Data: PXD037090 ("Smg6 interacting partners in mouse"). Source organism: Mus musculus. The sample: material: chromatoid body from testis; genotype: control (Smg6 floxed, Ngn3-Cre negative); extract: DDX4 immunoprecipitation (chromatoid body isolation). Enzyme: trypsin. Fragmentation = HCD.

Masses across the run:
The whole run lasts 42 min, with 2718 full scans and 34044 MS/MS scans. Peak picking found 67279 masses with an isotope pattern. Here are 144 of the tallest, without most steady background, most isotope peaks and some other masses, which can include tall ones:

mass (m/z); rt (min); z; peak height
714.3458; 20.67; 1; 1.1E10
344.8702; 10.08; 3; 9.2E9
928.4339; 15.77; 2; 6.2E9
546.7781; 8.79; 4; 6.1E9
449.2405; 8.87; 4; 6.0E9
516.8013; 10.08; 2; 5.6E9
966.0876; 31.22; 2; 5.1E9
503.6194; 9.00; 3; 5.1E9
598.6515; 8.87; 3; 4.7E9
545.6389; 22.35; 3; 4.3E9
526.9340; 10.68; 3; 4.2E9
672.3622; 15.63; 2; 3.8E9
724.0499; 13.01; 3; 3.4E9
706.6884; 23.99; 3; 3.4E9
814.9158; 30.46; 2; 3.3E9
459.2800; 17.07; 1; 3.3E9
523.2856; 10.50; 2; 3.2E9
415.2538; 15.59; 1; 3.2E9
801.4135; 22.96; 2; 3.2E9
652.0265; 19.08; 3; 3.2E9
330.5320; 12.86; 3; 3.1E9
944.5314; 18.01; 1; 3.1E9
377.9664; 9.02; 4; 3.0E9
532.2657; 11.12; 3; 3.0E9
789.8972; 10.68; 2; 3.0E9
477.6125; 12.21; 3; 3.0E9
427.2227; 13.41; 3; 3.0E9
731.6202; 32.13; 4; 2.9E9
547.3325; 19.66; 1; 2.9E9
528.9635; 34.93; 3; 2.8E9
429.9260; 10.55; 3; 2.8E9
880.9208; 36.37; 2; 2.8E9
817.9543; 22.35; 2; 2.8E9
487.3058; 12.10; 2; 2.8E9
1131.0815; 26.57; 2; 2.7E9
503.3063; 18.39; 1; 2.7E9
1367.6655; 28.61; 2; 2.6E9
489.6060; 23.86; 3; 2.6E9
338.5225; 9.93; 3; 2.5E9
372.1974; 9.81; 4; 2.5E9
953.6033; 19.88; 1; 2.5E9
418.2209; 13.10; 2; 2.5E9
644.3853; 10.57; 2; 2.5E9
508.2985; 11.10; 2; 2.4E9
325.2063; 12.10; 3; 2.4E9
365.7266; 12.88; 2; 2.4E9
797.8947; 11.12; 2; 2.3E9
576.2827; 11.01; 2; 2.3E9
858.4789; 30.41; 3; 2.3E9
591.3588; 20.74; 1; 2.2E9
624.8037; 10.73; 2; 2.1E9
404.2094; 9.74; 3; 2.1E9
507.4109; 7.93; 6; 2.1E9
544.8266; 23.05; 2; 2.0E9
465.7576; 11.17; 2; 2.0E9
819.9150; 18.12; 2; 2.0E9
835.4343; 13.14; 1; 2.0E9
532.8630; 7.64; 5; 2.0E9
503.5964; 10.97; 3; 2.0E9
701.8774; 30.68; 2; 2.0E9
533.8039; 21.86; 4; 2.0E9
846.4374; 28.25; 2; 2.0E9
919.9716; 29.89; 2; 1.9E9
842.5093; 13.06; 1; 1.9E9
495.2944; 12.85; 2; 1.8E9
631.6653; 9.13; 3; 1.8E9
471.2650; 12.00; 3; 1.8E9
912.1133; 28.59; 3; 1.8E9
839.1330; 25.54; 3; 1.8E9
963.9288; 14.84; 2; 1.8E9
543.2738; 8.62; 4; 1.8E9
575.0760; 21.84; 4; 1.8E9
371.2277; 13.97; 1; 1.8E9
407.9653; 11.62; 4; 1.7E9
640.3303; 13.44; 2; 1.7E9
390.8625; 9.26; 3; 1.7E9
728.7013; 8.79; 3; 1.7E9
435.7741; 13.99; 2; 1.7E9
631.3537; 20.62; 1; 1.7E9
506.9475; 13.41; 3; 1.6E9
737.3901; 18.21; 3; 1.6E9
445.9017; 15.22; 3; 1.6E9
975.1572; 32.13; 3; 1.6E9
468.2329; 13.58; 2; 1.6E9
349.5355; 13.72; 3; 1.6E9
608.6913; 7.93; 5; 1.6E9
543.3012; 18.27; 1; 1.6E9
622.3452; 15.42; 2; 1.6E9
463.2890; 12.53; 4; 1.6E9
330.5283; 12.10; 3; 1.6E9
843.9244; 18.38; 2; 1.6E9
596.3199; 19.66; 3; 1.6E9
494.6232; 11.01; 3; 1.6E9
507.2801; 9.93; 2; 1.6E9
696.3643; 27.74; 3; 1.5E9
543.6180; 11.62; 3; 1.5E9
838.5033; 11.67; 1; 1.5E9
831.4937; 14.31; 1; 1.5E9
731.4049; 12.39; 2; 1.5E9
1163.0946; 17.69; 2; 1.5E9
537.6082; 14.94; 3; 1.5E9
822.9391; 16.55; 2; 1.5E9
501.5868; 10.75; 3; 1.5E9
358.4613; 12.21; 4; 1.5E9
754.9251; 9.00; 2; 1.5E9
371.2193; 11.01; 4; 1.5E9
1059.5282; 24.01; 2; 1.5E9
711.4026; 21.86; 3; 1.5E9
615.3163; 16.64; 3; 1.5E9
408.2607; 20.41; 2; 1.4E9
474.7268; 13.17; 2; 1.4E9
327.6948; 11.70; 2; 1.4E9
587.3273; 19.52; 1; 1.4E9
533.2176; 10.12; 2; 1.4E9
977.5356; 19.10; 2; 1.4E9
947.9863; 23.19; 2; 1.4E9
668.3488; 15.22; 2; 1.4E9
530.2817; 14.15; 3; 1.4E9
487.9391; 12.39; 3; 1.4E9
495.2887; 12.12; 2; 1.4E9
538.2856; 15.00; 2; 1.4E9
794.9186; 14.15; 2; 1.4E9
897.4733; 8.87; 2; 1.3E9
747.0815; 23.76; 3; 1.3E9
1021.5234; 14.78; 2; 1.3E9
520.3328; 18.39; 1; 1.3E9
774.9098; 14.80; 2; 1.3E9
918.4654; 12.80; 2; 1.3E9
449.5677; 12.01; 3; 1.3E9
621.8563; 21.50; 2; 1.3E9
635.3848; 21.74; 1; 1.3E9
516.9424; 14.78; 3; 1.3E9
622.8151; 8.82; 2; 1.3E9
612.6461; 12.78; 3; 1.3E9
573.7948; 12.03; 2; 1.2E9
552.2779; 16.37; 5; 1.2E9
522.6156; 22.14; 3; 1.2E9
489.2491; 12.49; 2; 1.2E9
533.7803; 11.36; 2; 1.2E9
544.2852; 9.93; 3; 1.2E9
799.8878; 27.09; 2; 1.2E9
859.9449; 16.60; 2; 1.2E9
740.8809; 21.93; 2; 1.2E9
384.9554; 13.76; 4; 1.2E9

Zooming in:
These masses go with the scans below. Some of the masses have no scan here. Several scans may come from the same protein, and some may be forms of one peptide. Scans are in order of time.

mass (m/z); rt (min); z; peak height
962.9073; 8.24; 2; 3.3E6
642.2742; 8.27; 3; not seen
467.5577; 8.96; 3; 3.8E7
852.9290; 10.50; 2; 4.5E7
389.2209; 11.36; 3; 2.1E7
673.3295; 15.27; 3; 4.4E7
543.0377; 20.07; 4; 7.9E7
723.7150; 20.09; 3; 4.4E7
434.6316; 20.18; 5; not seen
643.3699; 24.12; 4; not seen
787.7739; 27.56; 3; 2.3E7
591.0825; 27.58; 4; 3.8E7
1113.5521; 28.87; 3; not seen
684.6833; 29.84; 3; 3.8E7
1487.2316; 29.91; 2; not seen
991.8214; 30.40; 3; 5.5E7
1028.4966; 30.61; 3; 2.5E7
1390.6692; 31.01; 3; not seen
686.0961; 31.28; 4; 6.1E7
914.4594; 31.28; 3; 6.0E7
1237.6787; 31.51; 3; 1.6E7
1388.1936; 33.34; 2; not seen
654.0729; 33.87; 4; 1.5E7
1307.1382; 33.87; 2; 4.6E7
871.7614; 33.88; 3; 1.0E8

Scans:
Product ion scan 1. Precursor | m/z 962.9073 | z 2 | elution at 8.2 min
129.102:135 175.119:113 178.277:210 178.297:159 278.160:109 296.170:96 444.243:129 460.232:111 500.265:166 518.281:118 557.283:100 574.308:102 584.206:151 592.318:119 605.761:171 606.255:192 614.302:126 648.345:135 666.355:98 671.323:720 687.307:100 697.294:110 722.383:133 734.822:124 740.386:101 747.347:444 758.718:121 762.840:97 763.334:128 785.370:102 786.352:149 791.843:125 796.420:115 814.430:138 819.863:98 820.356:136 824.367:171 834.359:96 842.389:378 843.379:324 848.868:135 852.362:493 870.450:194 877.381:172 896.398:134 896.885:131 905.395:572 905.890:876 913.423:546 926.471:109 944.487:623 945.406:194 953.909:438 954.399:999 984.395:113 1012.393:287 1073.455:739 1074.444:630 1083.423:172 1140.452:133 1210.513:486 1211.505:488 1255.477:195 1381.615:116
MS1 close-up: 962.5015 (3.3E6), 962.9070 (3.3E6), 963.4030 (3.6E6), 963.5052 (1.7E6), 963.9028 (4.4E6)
Interpreted peaks: no assignments
Peptide call: not identified

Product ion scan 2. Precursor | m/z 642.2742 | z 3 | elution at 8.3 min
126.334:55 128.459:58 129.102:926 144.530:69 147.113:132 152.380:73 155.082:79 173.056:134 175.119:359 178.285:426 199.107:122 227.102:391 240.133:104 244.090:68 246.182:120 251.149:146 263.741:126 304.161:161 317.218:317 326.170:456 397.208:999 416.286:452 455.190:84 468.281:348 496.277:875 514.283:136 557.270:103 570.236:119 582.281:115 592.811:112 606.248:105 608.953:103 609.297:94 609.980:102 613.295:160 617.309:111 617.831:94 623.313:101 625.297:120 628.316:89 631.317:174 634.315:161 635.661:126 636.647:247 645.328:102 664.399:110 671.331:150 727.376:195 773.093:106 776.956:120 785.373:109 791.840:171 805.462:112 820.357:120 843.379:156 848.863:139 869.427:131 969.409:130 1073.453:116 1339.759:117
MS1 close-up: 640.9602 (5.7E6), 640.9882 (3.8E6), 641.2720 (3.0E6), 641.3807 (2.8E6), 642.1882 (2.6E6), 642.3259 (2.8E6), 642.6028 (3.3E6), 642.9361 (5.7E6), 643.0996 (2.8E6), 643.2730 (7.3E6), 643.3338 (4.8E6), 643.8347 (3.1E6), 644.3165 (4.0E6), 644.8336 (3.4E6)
Interpreted peaks:
175.119 y1
557.270 y7
671.331 y9
843.379 y11
606.248 y14++
791.840 y19++
820.357 y20++
848.863 y21++
570.236 b14++
Peptide call: NGGGGGGSGLHC(+57.02)AGN(+0.98)GGGGGGGPR, probability 85%; alternatively something else, probability 15%

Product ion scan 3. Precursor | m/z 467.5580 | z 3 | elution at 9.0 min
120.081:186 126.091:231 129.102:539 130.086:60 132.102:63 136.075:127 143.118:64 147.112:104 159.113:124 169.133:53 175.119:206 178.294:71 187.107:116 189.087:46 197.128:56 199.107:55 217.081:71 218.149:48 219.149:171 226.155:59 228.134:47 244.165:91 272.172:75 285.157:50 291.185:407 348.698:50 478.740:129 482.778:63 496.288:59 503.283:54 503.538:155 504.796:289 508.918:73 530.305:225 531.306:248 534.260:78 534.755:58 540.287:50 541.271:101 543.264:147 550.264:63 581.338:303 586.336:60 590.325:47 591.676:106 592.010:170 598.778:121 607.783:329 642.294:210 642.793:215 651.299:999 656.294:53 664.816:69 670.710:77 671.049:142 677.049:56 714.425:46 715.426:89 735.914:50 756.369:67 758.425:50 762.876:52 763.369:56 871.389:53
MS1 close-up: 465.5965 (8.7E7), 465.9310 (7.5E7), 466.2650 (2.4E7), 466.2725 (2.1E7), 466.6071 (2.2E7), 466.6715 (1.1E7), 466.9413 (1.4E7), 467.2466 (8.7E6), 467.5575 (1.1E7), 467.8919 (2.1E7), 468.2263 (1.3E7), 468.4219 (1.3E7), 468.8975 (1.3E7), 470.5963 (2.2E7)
Interpreted peaks:
175.119 y1
291.185 y4++
348.698 y5++
478.740 y7++
543.264 y8++
607.783 y9++
651.299 y10++
187.107 b2
534.260 y8-H2O++
598.778 y9-H2O++
642.294 y10-H2O++
159.113 a2
642.793 y10-H2O++ isotope
Peptide call: VSEEMEDHRLR, probability 99%

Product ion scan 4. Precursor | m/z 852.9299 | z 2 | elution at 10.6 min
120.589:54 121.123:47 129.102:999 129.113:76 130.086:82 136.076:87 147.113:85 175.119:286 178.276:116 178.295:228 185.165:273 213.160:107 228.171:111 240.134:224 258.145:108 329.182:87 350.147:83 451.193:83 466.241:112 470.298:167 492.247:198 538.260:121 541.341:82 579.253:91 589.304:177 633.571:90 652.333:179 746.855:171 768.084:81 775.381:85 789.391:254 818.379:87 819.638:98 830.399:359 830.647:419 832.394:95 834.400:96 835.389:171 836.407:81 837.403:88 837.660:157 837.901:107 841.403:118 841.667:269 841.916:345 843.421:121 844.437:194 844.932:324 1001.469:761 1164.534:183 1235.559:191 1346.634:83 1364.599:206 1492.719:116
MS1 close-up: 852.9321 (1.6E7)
Interpreted peaks:
147.113 y1
652.333 y5
789.391 y6
1001.469 y8
1164.534 y9
1235.559 y10
1364.599 y11
1492.719 y12
746.855 y12++
213.160 b2
470.298 b4
541.341 b5
129.102 y1-H2O
130.086 y1-NH3
258.145 y2-H2O
185.165 a2
329.182 int. KEA
350.147 int. PDH
451.193 int. PDHT
492.247 int. KEAY
579.253 int. PDHTQ
136.076 immonium Y
Peptide call: IVKEAYPDHTQFEK, probability 99%

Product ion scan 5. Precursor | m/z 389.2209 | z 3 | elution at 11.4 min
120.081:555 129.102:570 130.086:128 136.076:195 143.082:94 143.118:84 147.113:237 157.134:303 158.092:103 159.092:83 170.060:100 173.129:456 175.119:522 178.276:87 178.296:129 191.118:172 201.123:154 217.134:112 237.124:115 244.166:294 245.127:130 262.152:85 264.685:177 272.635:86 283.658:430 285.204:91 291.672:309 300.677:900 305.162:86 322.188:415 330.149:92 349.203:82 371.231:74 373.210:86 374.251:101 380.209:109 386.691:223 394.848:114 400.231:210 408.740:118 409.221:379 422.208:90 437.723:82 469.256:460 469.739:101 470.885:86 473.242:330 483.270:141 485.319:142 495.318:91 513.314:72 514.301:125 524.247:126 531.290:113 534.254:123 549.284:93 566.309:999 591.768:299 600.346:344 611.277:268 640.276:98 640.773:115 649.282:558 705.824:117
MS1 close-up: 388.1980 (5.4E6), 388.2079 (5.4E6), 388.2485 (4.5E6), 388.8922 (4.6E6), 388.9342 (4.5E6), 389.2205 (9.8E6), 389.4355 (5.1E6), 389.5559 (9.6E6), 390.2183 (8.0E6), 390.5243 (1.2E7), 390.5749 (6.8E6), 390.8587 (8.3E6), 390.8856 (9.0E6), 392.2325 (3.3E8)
Interpreted peaks:
175.119 y1
322.188 y2
469.256 y3
566.309 y4
283.658 y4++
483.270 y7++
201.123 b2
485.319 b4
600.346 b5
300.677 b5++
349.203 b6++
158.092 y1-NH3
305.162 y2-NH3
549.284 y4-NH3
291.672 b5-H2O++
173.129 a2
217.134 int. PF-CO
245.127 int. PF
285.204 int. RK
400.231 int. RKD
513.314 int. IRKD
120.081 immonium F
Peptide call: SIRKDPFFR, probability 99%

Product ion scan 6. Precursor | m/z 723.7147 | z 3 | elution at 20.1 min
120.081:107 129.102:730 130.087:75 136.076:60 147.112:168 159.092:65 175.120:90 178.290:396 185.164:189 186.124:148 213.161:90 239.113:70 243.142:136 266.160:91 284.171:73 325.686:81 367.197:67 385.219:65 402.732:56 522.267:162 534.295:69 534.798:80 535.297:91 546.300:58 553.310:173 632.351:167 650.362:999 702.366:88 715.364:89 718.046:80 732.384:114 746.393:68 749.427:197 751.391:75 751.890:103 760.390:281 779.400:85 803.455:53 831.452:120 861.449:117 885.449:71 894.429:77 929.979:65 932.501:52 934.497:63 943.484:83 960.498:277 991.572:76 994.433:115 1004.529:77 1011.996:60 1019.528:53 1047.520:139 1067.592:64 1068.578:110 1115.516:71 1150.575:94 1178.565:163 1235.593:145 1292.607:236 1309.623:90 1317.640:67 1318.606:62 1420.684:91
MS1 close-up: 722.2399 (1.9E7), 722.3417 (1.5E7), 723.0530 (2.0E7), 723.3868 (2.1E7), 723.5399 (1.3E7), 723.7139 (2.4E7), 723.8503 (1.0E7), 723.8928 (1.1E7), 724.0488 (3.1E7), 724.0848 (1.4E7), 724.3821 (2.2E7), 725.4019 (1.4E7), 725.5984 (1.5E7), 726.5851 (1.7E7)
Interpreted peaks:
147.112 y1
284.171 y2
385.219 y3
553.310 y5
650.362 y6
325.686 y6++
749.427 y7
991.572 y10
546.300 b4
732.384 b5
831.452 b6
960.498 b7
1047.520 b8
1178.565 b9
1235.593 b10
1292.607 b11
1420.684 b12
760.390 b13++
943.484 b17++
1011.996 b18++
129.102 y1-H2O
130.087 y1-NH3
266.160 y2-H2O
535.297 y5-H2O
632.351 y6-H2O
715.364 b5-NH3
751.391 b13-H2O++
751.890 b13-NH3++
934.497 b17-H2O++
803.455 a6
932.501 a7
1019.528 a8
1150.575 a9
718.046 precursor-NH3+++
186.124 int. GK
239.113 int. TH
367.197 int. PPAT
120.081 immonium F
159.092 immonium W
Peptide call: FLREWVESMGGKVPPATHK, probability 99%

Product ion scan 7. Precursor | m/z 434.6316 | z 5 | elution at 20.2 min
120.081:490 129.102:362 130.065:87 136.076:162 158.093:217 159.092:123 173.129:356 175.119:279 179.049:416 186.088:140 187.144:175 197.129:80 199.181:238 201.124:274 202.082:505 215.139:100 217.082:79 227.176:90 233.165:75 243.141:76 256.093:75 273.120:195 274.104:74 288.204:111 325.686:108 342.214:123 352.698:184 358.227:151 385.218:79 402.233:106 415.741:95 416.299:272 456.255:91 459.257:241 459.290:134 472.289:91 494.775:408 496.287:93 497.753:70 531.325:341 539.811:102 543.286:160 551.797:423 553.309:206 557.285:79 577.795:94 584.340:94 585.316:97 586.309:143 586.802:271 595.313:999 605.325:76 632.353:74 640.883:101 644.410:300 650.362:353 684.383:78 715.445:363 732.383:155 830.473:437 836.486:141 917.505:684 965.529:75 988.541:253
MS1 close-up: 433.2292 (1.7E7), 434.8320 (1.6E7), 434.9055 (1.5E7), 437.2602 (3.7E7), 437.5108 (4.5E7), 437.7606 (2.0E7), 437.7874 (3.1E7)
Same neutral mass as scan 6, in a different charge state and at about the same time. Shared peaks include that scan's b5, y3, y5, y6 and y6++.
Interpreted peaks:
385.218 y3
456.255 y4
553.309 y5
650.362 y6
325.686 y6++
496.287 y10++
605.325 y12++
732.383 b5
129.102 y1-H2O
632.353 y6-H2O
233.165 a2
342.214 int. GGKV
585.316 int. LREW
120.081 immonium F
159.092 immonium W
Peptide call: FLREWVESMGGKVPPATHK, probability 90%

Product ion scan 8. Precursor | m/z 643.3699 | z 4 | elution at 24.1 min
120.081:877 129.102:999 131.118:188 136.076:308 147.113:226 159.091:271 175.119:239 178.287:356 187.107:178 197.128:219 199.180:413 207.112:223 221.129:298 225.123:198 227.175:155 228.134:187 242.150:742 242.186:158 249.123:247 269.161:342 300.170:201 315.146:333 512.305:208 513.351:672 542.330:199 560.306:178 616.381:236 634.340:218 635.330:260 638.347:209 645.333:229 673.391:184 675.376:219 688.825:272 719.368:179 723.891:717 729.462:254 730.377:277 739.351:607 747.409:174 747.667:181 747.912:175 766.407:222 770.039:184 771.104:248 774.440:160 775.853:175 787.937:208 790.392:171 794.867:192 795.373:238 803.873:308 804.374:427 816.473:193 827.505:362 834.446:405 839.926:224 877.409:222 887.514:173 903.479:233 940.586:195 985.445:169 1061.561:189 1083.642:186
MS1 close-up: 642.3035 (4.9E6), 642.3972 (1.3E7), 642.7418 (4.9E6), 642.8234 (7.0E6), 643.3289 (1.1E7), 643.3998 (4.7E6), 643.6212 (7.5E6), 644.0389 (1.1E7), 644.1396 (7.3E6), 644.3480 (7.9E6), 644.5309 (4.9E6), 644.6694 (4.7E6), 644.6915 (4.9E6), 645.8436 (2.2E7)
Interpreted peaks:
147.113 y1
513.351 y4
827.505 y7
940.586 y8
242.150 b2
645.333 b11++
129.102 y1-H2O
225.123 b2-NH3
Peptide call: LQEQLNAVHQQLQVLSQVPLRK via the M+1 peak, probability 90%

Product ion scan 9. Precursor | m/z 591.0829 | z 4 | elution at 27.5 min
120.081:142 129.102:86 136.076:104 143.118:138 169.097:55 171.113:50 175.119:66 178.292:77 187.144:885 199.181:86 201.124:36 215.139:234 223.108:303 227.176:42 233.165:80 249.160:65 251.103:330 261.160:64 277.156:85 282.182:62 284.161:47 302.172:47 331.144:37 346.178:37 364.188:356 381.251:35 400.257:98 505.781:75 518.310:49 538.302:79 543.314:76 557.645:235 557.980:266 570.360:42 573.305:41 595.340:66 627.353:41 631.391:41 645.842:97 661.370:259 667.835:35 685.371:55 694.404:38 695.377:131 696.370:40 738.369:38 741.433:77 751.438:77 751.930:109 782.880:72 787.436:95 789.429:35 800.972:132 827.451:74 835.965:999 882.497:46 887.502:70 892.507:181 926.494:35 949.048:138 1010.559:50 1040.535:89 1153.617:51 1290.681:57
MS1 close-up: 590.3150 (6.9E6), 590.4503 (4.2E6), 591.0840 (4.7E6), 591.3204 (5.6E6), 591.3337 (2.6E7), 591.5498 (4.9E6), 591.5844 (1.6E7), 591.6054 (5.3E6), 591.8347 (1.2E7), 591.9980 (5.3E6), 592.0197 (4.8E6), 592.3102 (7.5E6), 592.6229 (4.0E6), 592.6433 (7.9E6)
Interpreted peaks:
175.119 y1
661.370 y5
789.429 y6
926.494 y7
1040.535 y8
1153.617 y9
1290.681 y10
645.842 y10++
695.377 y11++
787.436 y13++
835.965 y14++
557.645 y14+++
892.507 y15++
595.340 y15+++
949.048 y16++
215.139 b2
302.172 b3
827.451 y14-NH3++
284.161 b3-H2O
187.144 a2
169.097 int. PA
199.181 int. LL-CO
201.124 int. LS
223.108 int. SY-CO
227.176 int. LL
233.165 int. FL-CO
249.160 int. YL-CO
251.103 int. SY
261.160 int. FL
277.156 int. YL
282.182 int. LPA
346.178 int. LSY-H2O
364.188 int. LSY
381.251 int. PAIV
518.310 int. PAIVH
631.391 int. PAIVHI
120.081 immonium F
136.076 immonium Y
557.980 y14+++ isotope
Peptide call: TLSYLLPAIVHINHQPFLER, probability 99%

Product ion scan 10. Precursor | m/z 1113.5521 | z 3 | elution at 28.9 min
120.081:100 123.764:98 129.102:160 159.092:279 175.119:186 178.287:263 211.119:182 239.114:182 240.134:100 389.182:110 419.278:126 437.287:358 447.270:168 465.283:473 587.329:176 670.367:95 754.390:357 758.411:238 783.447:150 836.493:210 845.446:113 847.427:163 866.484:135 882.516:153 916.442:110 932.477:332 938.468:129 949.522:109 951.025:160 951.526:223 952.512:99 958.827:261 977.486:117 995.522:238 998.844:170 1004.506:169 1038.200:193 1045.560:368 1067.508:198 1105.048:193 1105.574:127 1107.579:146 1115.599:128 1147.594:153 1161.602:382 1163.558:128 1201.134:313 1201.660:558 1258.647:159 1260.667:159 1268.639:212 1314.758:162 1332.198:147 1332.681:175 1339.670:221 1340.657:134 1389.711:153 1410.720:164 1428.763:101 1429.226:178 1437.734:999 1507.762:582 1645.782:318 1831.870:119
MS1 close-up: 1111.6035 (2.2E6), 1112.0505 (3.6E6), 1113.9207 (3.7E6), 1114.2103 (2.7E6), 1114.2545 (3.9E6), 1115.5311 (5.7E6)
Interpreted peaks:
175.119 y1
866.484 y7
995.522 y8
1268.639 y10
1339.670 y11
1410.720 y12
1507.762 y13
754.390 y13++
847.427 y14++
587.329 b5
783.447 b7
882.516 b8
1645.782 b14
1831.870 b15
916.442 b15++
120.081 b2-NH3++
1163.558 b20-H2O++
240.134 int. PAA
159.092 immonium W
Peptide call: VRAPYPVVEEENFDWPAAC(+57.02)IELEQHLAR, probability 90%

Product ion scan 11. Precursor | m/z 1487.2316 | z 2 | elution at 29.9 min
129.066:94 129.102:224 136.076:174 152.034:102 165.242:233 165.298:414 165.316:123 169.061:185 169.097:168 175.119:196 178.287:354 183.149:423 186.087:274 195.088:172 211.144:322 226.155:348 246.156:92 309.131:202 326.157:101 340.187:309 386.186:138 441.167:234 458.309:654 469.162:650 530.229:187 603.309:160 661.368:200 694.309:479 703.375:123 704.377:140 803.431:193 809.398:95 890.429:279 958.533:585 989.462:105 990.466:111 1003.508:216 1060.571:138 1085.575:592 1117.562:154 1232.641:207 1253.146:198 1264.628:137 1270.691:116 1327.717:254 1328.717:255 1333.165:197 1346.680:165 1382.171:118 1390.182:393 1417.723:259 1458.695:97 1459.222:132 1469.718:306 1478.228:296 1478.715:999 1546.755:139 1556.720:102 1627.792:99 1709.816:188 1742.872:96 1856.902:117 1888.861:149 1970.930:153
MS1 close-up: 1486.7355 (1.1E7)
Interpreted peaks:
175.119 y1
246.156 y2
458.309 y4
704.377 y6
803.431 y7
1085.575 y10
1232.641 y11
1346.680 y12
1417.723 y13
1546.755 y14
1709.816 y15
1856.902 y16
1970.930 y17
1253.146 y22++
1333.165 y23++
1390.182 y24++
1458.695 y25++
195.088 b2
309.131 b3
469.162 b4
694.309 b6
890.429 b8
1003.508 b9
1117.562 b10
1264.628 b11
1556.720 b13
1627.792 b14
1888.861 b16
441.167 a4
1478.228 precursor-H2O++
1478.715 precursor-NH3++
169.097 int. PA
186.087 int. AN
226.155 int. PK
386.186 int. C(+57.02)PK
136.076 immonium Y
Peptide call: GHNC(+57.02)PKPVLNFYEANFPANVMDVIAR, probability 99%

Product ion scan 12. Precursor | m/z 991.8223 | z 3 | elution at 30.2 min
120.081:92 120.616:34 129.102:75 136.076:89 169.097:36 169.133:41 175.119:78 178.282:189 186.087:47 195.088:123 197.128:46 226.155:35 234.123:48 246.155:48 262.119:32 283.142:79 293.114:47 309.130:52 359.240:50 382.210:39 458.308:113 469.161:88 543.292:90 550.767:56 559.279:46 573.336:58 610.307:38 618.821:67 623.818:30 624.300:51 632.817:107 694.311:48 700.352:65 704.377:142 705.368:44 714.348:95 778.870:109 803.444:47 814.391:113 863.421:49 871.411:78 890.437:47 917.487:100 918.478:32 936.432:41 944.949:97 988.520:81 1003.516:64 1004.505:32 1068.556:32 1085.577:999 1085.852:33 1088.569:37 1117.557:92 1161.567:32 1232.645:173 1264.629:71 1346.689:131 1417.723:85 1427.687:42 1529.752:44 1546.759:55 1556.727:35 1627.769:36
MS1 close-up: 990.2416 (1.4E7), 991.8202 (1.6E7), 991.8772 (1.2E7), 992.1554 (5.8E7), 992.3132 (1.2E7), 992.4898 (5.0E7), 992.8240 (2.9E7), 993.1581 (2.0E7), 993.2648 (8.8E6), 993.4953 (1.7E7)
Same neutral mass as scan 11, in a different charge state and at about the same time. Shared peaks include scan 11's y4, y6, y7, y10, y11, y12, y13 and y14.
Interpreted peaks:
175.119 y1
246.155 y2
359.240 y3
458.308 y4
573.336 y5
704.377 y6
803.444 y7
917.487 y8
988.520 y9
1085.577 y10
543.292 y10++
1232.645 y11
1346.689 y12
1417.723 y13
1546.759 y14
195.088 b2
309.130 b3
469.161 b4
694.311 b6
890.437 b8
1003.516 b9
1117.557 b10
559.279 b10++
1264.629 b11
632.817 b11++
1427.687 b12
714.348 b12++
1556.727 b13
778.870 b13++
1627.769 b14
814.391 b14++
871.411 b15++
944.949 b16++
1068.556 y10-NH3
1529.752 y14-NH3
550.767 b10-NH3++
624.300 b11-NH3++
936.432 b16-NH3++
169.097 int. PA
169.133 int. PV-CO
186.087 int. AN
197.128 int. PV
226.155 int. PK
234.123 int. NF-CO
262.119 int. NF
283.142 int. PAN
293.114 int. YE
382.210 int. PANV
120.081 immonium F
136.076 immonium Y
Peptide call: GHNC(+57.02)PKPVLNFYEANFPANVMDVIAR, probability 99%

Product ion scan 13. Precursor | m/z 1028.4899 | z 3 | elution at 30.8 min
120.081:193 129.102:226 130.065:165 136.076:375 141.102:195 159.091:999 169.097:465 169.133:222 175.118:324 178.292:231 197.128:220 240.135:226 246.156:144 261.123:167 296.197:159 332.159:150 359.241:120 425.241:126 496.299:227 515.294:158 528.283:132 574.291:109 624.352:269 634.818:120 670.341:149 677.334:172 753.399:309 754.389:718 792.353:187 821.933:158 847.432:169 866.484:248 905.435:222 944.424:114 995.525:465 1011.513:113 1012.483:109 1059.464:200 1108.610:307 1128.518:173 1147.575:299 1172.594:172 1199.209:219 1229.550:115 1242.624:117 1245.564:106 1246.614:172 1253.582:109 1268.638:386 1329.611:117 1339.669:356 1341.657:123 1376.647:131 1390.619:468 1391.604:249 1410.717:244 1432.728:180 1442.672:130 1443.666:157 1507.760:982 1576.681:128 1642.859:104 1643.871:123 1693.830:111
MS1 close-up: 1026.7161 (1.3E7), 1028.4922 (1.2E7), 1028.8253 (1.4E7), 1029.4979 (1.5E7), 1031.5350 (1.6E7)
Relative to scan 10, this peptide measures about 255.19 Da lighter. Recurring here: that scan's y7, y8, y10, y11, y12, y13, y13++ and y14++. Moved by the same mass: that scan's b14 to 1390.619 (b12 here), b15 to 1576.681 (b13 here).
Interpreted peaks:
175.118 y1
246.156 y2
359.241 y3
496.299 y4
624.352 y5
753.399 y6
866.484 y7
995.525 y8
1108.610 y9
1268.638 y10
634.818 y10++
1339.669 y11
670.341 y11++
1410.717 y12
1507.760 y13
754.389 y13++
1693.830 y14
847.432 y14++
1376.647 y23++
169.097 b2
332.159 b3
528.283 b5
1128.518 b10
1390.619 b12
1576.681 b13
141.102 a2
169.133 int. PV-CO
197.128 int. PV
240.135 int. PAA
261.123 int. PY
296.197 int. PVV
425.241 int. PVVE
120.081 immonium F
136.076 immonium Y
159.091 immonium W
Peptide call: APYPVVEEENFDWPAAC(+57.02)IELEQHLAR, probability 99%

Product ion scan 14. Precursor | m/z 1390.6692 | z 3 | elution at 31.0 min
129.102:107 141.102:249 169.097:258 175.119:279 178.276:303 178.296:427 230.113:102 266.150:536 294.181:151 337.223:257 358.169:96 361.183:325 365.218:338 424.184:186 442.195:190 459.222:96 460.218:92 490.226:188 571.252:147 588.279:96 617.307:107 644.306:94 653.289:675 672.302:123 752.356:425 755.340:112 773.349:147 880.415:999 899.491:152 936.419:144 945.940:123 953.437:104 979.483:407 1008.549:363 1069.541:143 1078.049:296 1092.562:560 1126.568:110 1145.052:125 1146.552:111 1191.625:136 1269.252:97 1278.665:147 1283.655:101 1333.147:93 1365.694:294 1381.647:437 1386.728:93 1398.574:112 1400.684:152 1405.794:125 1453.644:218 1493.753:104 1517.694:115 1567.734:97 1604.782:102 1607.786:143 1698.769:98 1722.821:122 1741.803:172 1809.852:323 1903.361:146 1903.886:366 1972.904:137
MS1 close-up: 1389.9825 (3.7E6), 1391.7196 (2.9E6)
Interpreted peaks:
175.119 y1
617.307 y5
1453.644 y12
1145.052 y19++
169.097 b2
266.150 b3
365.218 b4
141.102 a2
337.223 a4
Peptide call: APPVPGAVSGGSGEVDELFDVKNAFYIGSYQQC(+57.02)INEAQR, probability 60%; alternatively something else, probability 40%

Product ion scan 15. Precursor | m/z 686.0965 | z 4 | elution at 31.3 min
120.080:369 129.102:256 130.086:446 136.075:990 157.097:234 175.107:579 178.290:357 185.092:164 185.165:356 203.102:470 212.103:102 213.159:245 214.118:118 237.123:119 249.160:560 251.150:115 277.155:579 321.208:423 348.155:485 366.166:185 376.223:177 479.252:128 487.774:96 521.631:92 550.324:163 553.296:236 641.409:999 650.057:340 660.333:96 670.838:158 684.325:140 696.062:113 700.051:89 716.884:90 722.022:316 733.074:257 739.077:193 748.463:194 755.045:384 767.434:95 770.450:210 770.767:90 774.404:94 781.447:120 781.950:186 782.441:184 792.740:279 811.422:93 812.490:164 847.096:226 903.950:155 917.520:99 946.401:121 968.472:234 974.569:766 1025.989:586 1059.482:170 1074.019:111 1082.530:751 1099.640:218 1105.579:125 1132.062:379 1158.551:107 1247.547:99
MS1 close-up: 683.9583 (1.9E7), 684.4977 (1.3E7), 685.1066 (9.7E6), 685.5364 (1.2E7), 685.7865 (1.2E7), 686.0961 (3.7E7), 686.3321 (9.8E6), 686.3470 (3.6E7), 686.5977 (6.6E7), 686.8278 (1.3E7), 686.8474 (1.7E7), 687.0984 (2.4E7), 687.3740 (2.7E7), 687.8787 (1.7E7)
Interpreted peaks:
641.409 y5
321.208 y5++
770.450 y6
917.520 y7
487.774 y8++
1105.579 y9
553.296 y9++
903.950 y15++
968.472 y16++
1025.989 y17++
684.325 y17+++
1082.530 y18++
722.022 y18+++
1132.062 y19++
755.045 y19+++
792.740 y20+++
847.096 y21+++
203.102 b2
366.166 b3
479.252 b4
129.102 y1-H2O
130.086 y1-NH3
1074.019 y18-NH3++
185.092 b2-H2O
348.155 b3-H2O
175.107 a2
185.165 int. LV-CO
213.159 int. LV
249.160 int. YL-CO
277.155 int. YL
376.223 int. YLV
120.080 immonium F
136.075 immonium Y
Peptide call: TTYLVLDEADRMLDMGFEPQIRK, probability 99%

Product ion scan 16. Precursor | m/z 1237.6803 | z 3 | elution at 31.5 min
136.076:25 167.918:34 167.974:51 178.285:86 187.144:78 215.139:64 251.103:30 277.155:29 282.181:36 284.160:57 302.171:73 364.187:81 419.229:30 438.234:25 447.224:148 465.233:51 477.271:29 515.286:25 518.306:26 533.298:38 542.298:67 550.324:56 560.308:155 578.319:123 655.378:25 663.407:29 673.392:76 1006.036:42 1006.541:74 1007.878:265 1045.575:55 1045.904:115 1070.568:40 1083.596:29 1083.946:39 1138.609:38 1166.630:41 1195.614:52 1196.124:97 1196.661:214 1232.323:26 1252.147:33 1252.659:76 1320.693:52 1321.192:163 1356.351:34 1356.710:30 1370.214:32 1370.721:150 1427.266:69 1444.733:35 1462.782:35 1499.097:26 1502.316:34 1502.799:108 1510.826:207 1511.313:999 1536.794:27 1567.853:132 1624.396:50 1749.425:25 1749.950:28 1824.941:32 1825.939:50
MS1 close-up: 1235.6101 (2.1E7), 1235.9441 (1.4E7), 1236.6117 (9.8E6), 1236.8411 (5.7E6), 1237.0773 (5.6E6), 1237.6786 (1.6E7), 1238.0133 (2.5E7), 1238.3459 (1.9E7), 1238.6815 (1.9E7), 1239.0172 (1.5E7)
Against scan 9, this peptide measures about 1349.72 Da heavier. Recurring here: scan 9's b2 and b3. Moved by the same mass, divided by the ion's charge: scan 9's y10++ to 1320.693 (y23++ here), y11++ to 1370.214 (y24++ here), y14++ to 1510.826 (y27++ here).
Interpreted peaks:
1196.661 y11
1006.036 y18++
1138.609 y20++
1195.614 y21++
1252.147 y22++
1320.693 y23++
1370.214 y24++
1510.826 y27++
215.139 b2
302.171 b3
465.233 b4
578.319 b5
1749.950 y16-NH3
1502.316 y27-NH3++
284.160 b3-H2O
447.224 b4-H2O
560.308 b5-H2O
673.392 b6-H2O
1462.782 b26-H2O++
187.144 a2
550.324 a5
282.181 int. LPA
364.187 int. LSY
477.271 int. LSYL
518.306 int. PAIVH
136.076 immonium Y
1006.541 y18++ isotope
1196.124 y21++ isotope
1252.659 y22++ isotope
Peptide call: TLSYLLPAIVHINHQPFLERGDGPIC(+57.02)LVLAPTR, probability 90%

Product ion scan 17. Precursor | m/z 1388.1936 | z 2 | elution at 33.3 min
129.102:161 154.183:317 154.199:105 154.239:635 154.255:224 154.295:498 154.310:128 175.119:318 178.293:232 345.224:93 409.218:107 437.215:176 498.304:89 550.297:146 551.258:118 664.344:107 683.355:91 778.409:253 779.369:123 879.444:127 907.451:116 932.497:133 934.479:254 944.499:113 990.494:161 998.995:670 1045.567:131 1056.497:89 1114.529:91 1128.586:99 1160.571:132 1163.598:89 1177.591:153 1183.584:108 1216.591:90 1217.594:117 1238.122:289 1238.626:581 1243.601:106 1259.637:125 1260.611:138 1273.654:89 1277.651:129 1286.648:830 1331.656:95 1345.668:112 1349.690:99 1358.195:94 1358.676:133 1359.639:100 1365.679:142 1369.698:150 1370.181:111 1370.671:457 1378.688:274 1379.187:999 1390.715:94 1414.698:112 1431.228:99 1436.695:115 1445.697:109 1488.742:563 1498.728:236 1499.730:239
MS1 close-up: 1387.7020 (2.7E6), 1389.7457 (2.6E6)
Interpreted peaks:
175.119 y1
409.218 y3
1286.648 y10
1498.728 y12
934.479 y15++
998.995 y16++
1056.497 y17++
1238.122 y20++
437.215 b4
550.297 b5
778.409 b7
907.451 b8
1177.591 b10
1488.742 b13
1183.584 b20++
990.494 y16-NH3++
1160.571 b10-NH3
1259.637 b11-NH3
1378.688 precursor-H2O++
1379.187 precursor-NH3++
1238.626 y20++ isotope
1499.730 y12 isotope
Peptide call: GLEHLLDENRVPDLTQMYQLFSR via the M+1 peak, probability 90%

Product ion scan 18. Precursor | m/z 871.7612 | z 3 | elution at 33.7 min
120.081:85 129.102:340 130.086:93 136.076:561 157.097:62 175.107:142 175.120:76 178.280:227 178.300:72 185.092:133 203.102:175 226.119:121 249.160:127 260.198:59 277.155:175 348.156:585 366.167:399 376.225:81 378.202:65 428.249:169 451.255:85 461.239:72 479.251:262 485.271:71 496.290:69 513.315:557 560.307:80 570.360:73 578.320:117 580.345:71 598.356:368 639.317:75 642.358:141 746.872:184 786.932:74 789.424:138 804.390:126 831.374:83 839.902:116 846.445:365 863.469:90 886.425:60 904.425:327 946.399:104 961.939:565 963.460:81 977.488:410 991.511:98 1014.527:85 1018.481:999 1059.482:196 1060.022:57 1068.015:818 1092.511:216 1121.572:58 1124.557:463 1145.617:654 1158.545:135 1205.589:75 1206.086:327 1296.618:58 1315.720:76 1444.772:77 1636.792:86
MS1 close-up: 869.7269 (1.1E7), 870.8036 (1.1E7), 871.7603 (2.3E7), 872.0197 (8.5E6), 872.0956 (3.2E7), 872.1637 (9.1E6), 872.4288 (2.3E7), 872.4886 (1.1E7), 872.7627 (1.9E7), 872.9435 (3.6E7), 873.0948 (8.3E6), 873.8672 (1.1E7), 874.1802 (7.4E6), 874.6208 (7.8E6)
Relative to scan 15, this peptide measures about 128.10 Da lighter. Recurring here: that scan's b2, b3 and b4. Shifted by that mass, divided by the ion's charge: that scan's y5 to 513.315 (y4 here), y6 to 642.358 (y5 here), y7 to 789.424 (y6 here), y9 to 977.488 (y8 here), y15++ to 839.902 (y14++ here).
Interpreted peaks:
175.120 y1
513.315 y4
642.358 y5
789.424 y6
846.445 y7
977.488 y8
1092.511 y9
1205.589 y10
746.872 y12++
804.390 y13++
839.902 y14++
904.425 y15++
961.939 y16++
1018.481 y17++
1068.015 y18++
1124.557 y19++
1206.086 y20++
203.102 b2
366.167 b3
479.251 b4
578.320 b5
639.317 b11++
1636.792 b14
496.290 y4-NH3
185.092 b2-H2O
348.156 b3-H2O
461.239 b4-H2O
560.307 b5-H2O
175.107 a2
451.255 a4
226.119 int. PQ
249.160 int. YL-CO
277.155 int. YL
376.225 int. YLV
378.202 int. TYL
120.081 immonium F
136.076 immonium Y
Peptide call: TTYLVLDEADRMLDMGFEPQIR, probability 99%
Likely co-fragmented peptide: GLKEGIPALDNFLDKL, 2+, precursor 871.99. Ions: y2 260.198, b4 428.249, b5 485.271, b6 598.356, y10 1145.617, y12 1315.720, y13 1444.772

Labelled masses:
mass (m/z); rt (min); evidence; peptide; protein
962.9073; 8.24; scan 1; unlabelled; -
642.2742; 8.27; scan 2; NGGGGGGSGLHC(+57.02)AGN(+0.98)GGGGGGGPR; Snx27
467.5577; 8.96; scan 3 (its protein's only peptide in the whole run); VSEEMEDHRLR; Ift43 (rests on one peptide)
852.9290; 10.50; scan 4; IVKEAYPDHTQFEK; Thyn1
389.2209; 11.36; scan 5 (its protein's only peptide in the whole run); SIRKDPFFR; Abca5 (rests on one peptide)
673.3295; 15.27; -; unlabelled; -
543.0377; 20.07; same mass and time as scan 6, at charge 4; FLREWVESMGGKVPPATHK; St13
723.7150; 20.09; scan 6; FLREWVESMGGKVPPATHK; St13
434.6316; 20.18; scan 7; FLREWVESMGGKVPPATHK; St13
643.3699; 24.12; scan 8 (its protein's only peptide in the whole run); LQEQLNAVHQQLQVLSQVPLRK via the M+1 peak; Brdt (rests on one peptide)
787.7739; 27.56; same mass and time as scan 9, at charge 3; TLSYLLPAIVHINHQPFLER; Ddx5
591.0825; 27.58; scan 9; TLSYLLPAIVHINHQPFLER; Ddx5
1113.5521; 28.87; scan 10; VRAPYPVVEEENFDWPAAC(+57.02)IELEQHLAR; Fbxw9
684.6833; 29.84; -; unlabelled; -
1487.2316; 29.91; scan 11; GHNC(+57.02)PKPVLNFYEANFPANVMDVIAR; Ddx5
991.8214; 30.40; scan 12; GHNC(+57.02)PKPVLNFYEANFPANVMDVIAR; Ddx5
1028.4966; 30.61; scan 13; APYPVVEEENFDWPAAC(+57.02)IELEQHLAR; Fbxw9
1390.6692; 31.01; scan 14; APPVPGAVSGGSGEVDELFDVKNAFYIGSYQQC(+57.02)INEAQR (uncertain); Cope, if the peptide is right
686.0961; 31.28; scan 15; TTYLVLDEADRMLDMGFEPQIRK; Ddx5
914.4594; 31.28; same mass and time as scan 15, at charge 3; TTYLVLDEADRMLDMGFEPQIRK; Ddx5
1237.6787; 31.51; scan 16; TLSYLLPAIVHINHQPFLERGDGPIC(+57.02)LVLAPTR; Ddx5
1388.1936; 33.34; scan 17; GLEHLLDENRVPDLTQMYQLFSR via the M+1 peak; Cul4a
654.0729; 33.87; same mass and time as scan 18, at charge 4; TTYLVLDEADRMLDMGFEPQIR; Ddx5
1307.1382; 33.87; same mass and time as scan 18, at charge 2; TTYLVLDEADRMLDMGFEPQIR; Ddx5
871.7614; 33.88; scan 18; TTYLVLDEADRMLDMGFEPQIR; Ddx5

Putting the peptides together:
- Scans 9, 11, 12, 15, 16 and 18: 5 peptides of Probable ATP-dependent RNA helicase DDX5 (Ddx5, Q61656). These scans cover residues 86-111, 145-177 and 242-264 of its 614 residues.
- Scans 10 and 13: 2 peptides of F-box/WD repeat-containing protein 9 (Fbxw9, F8VPX2). These scans cover residues 128-155 of its 458 residues.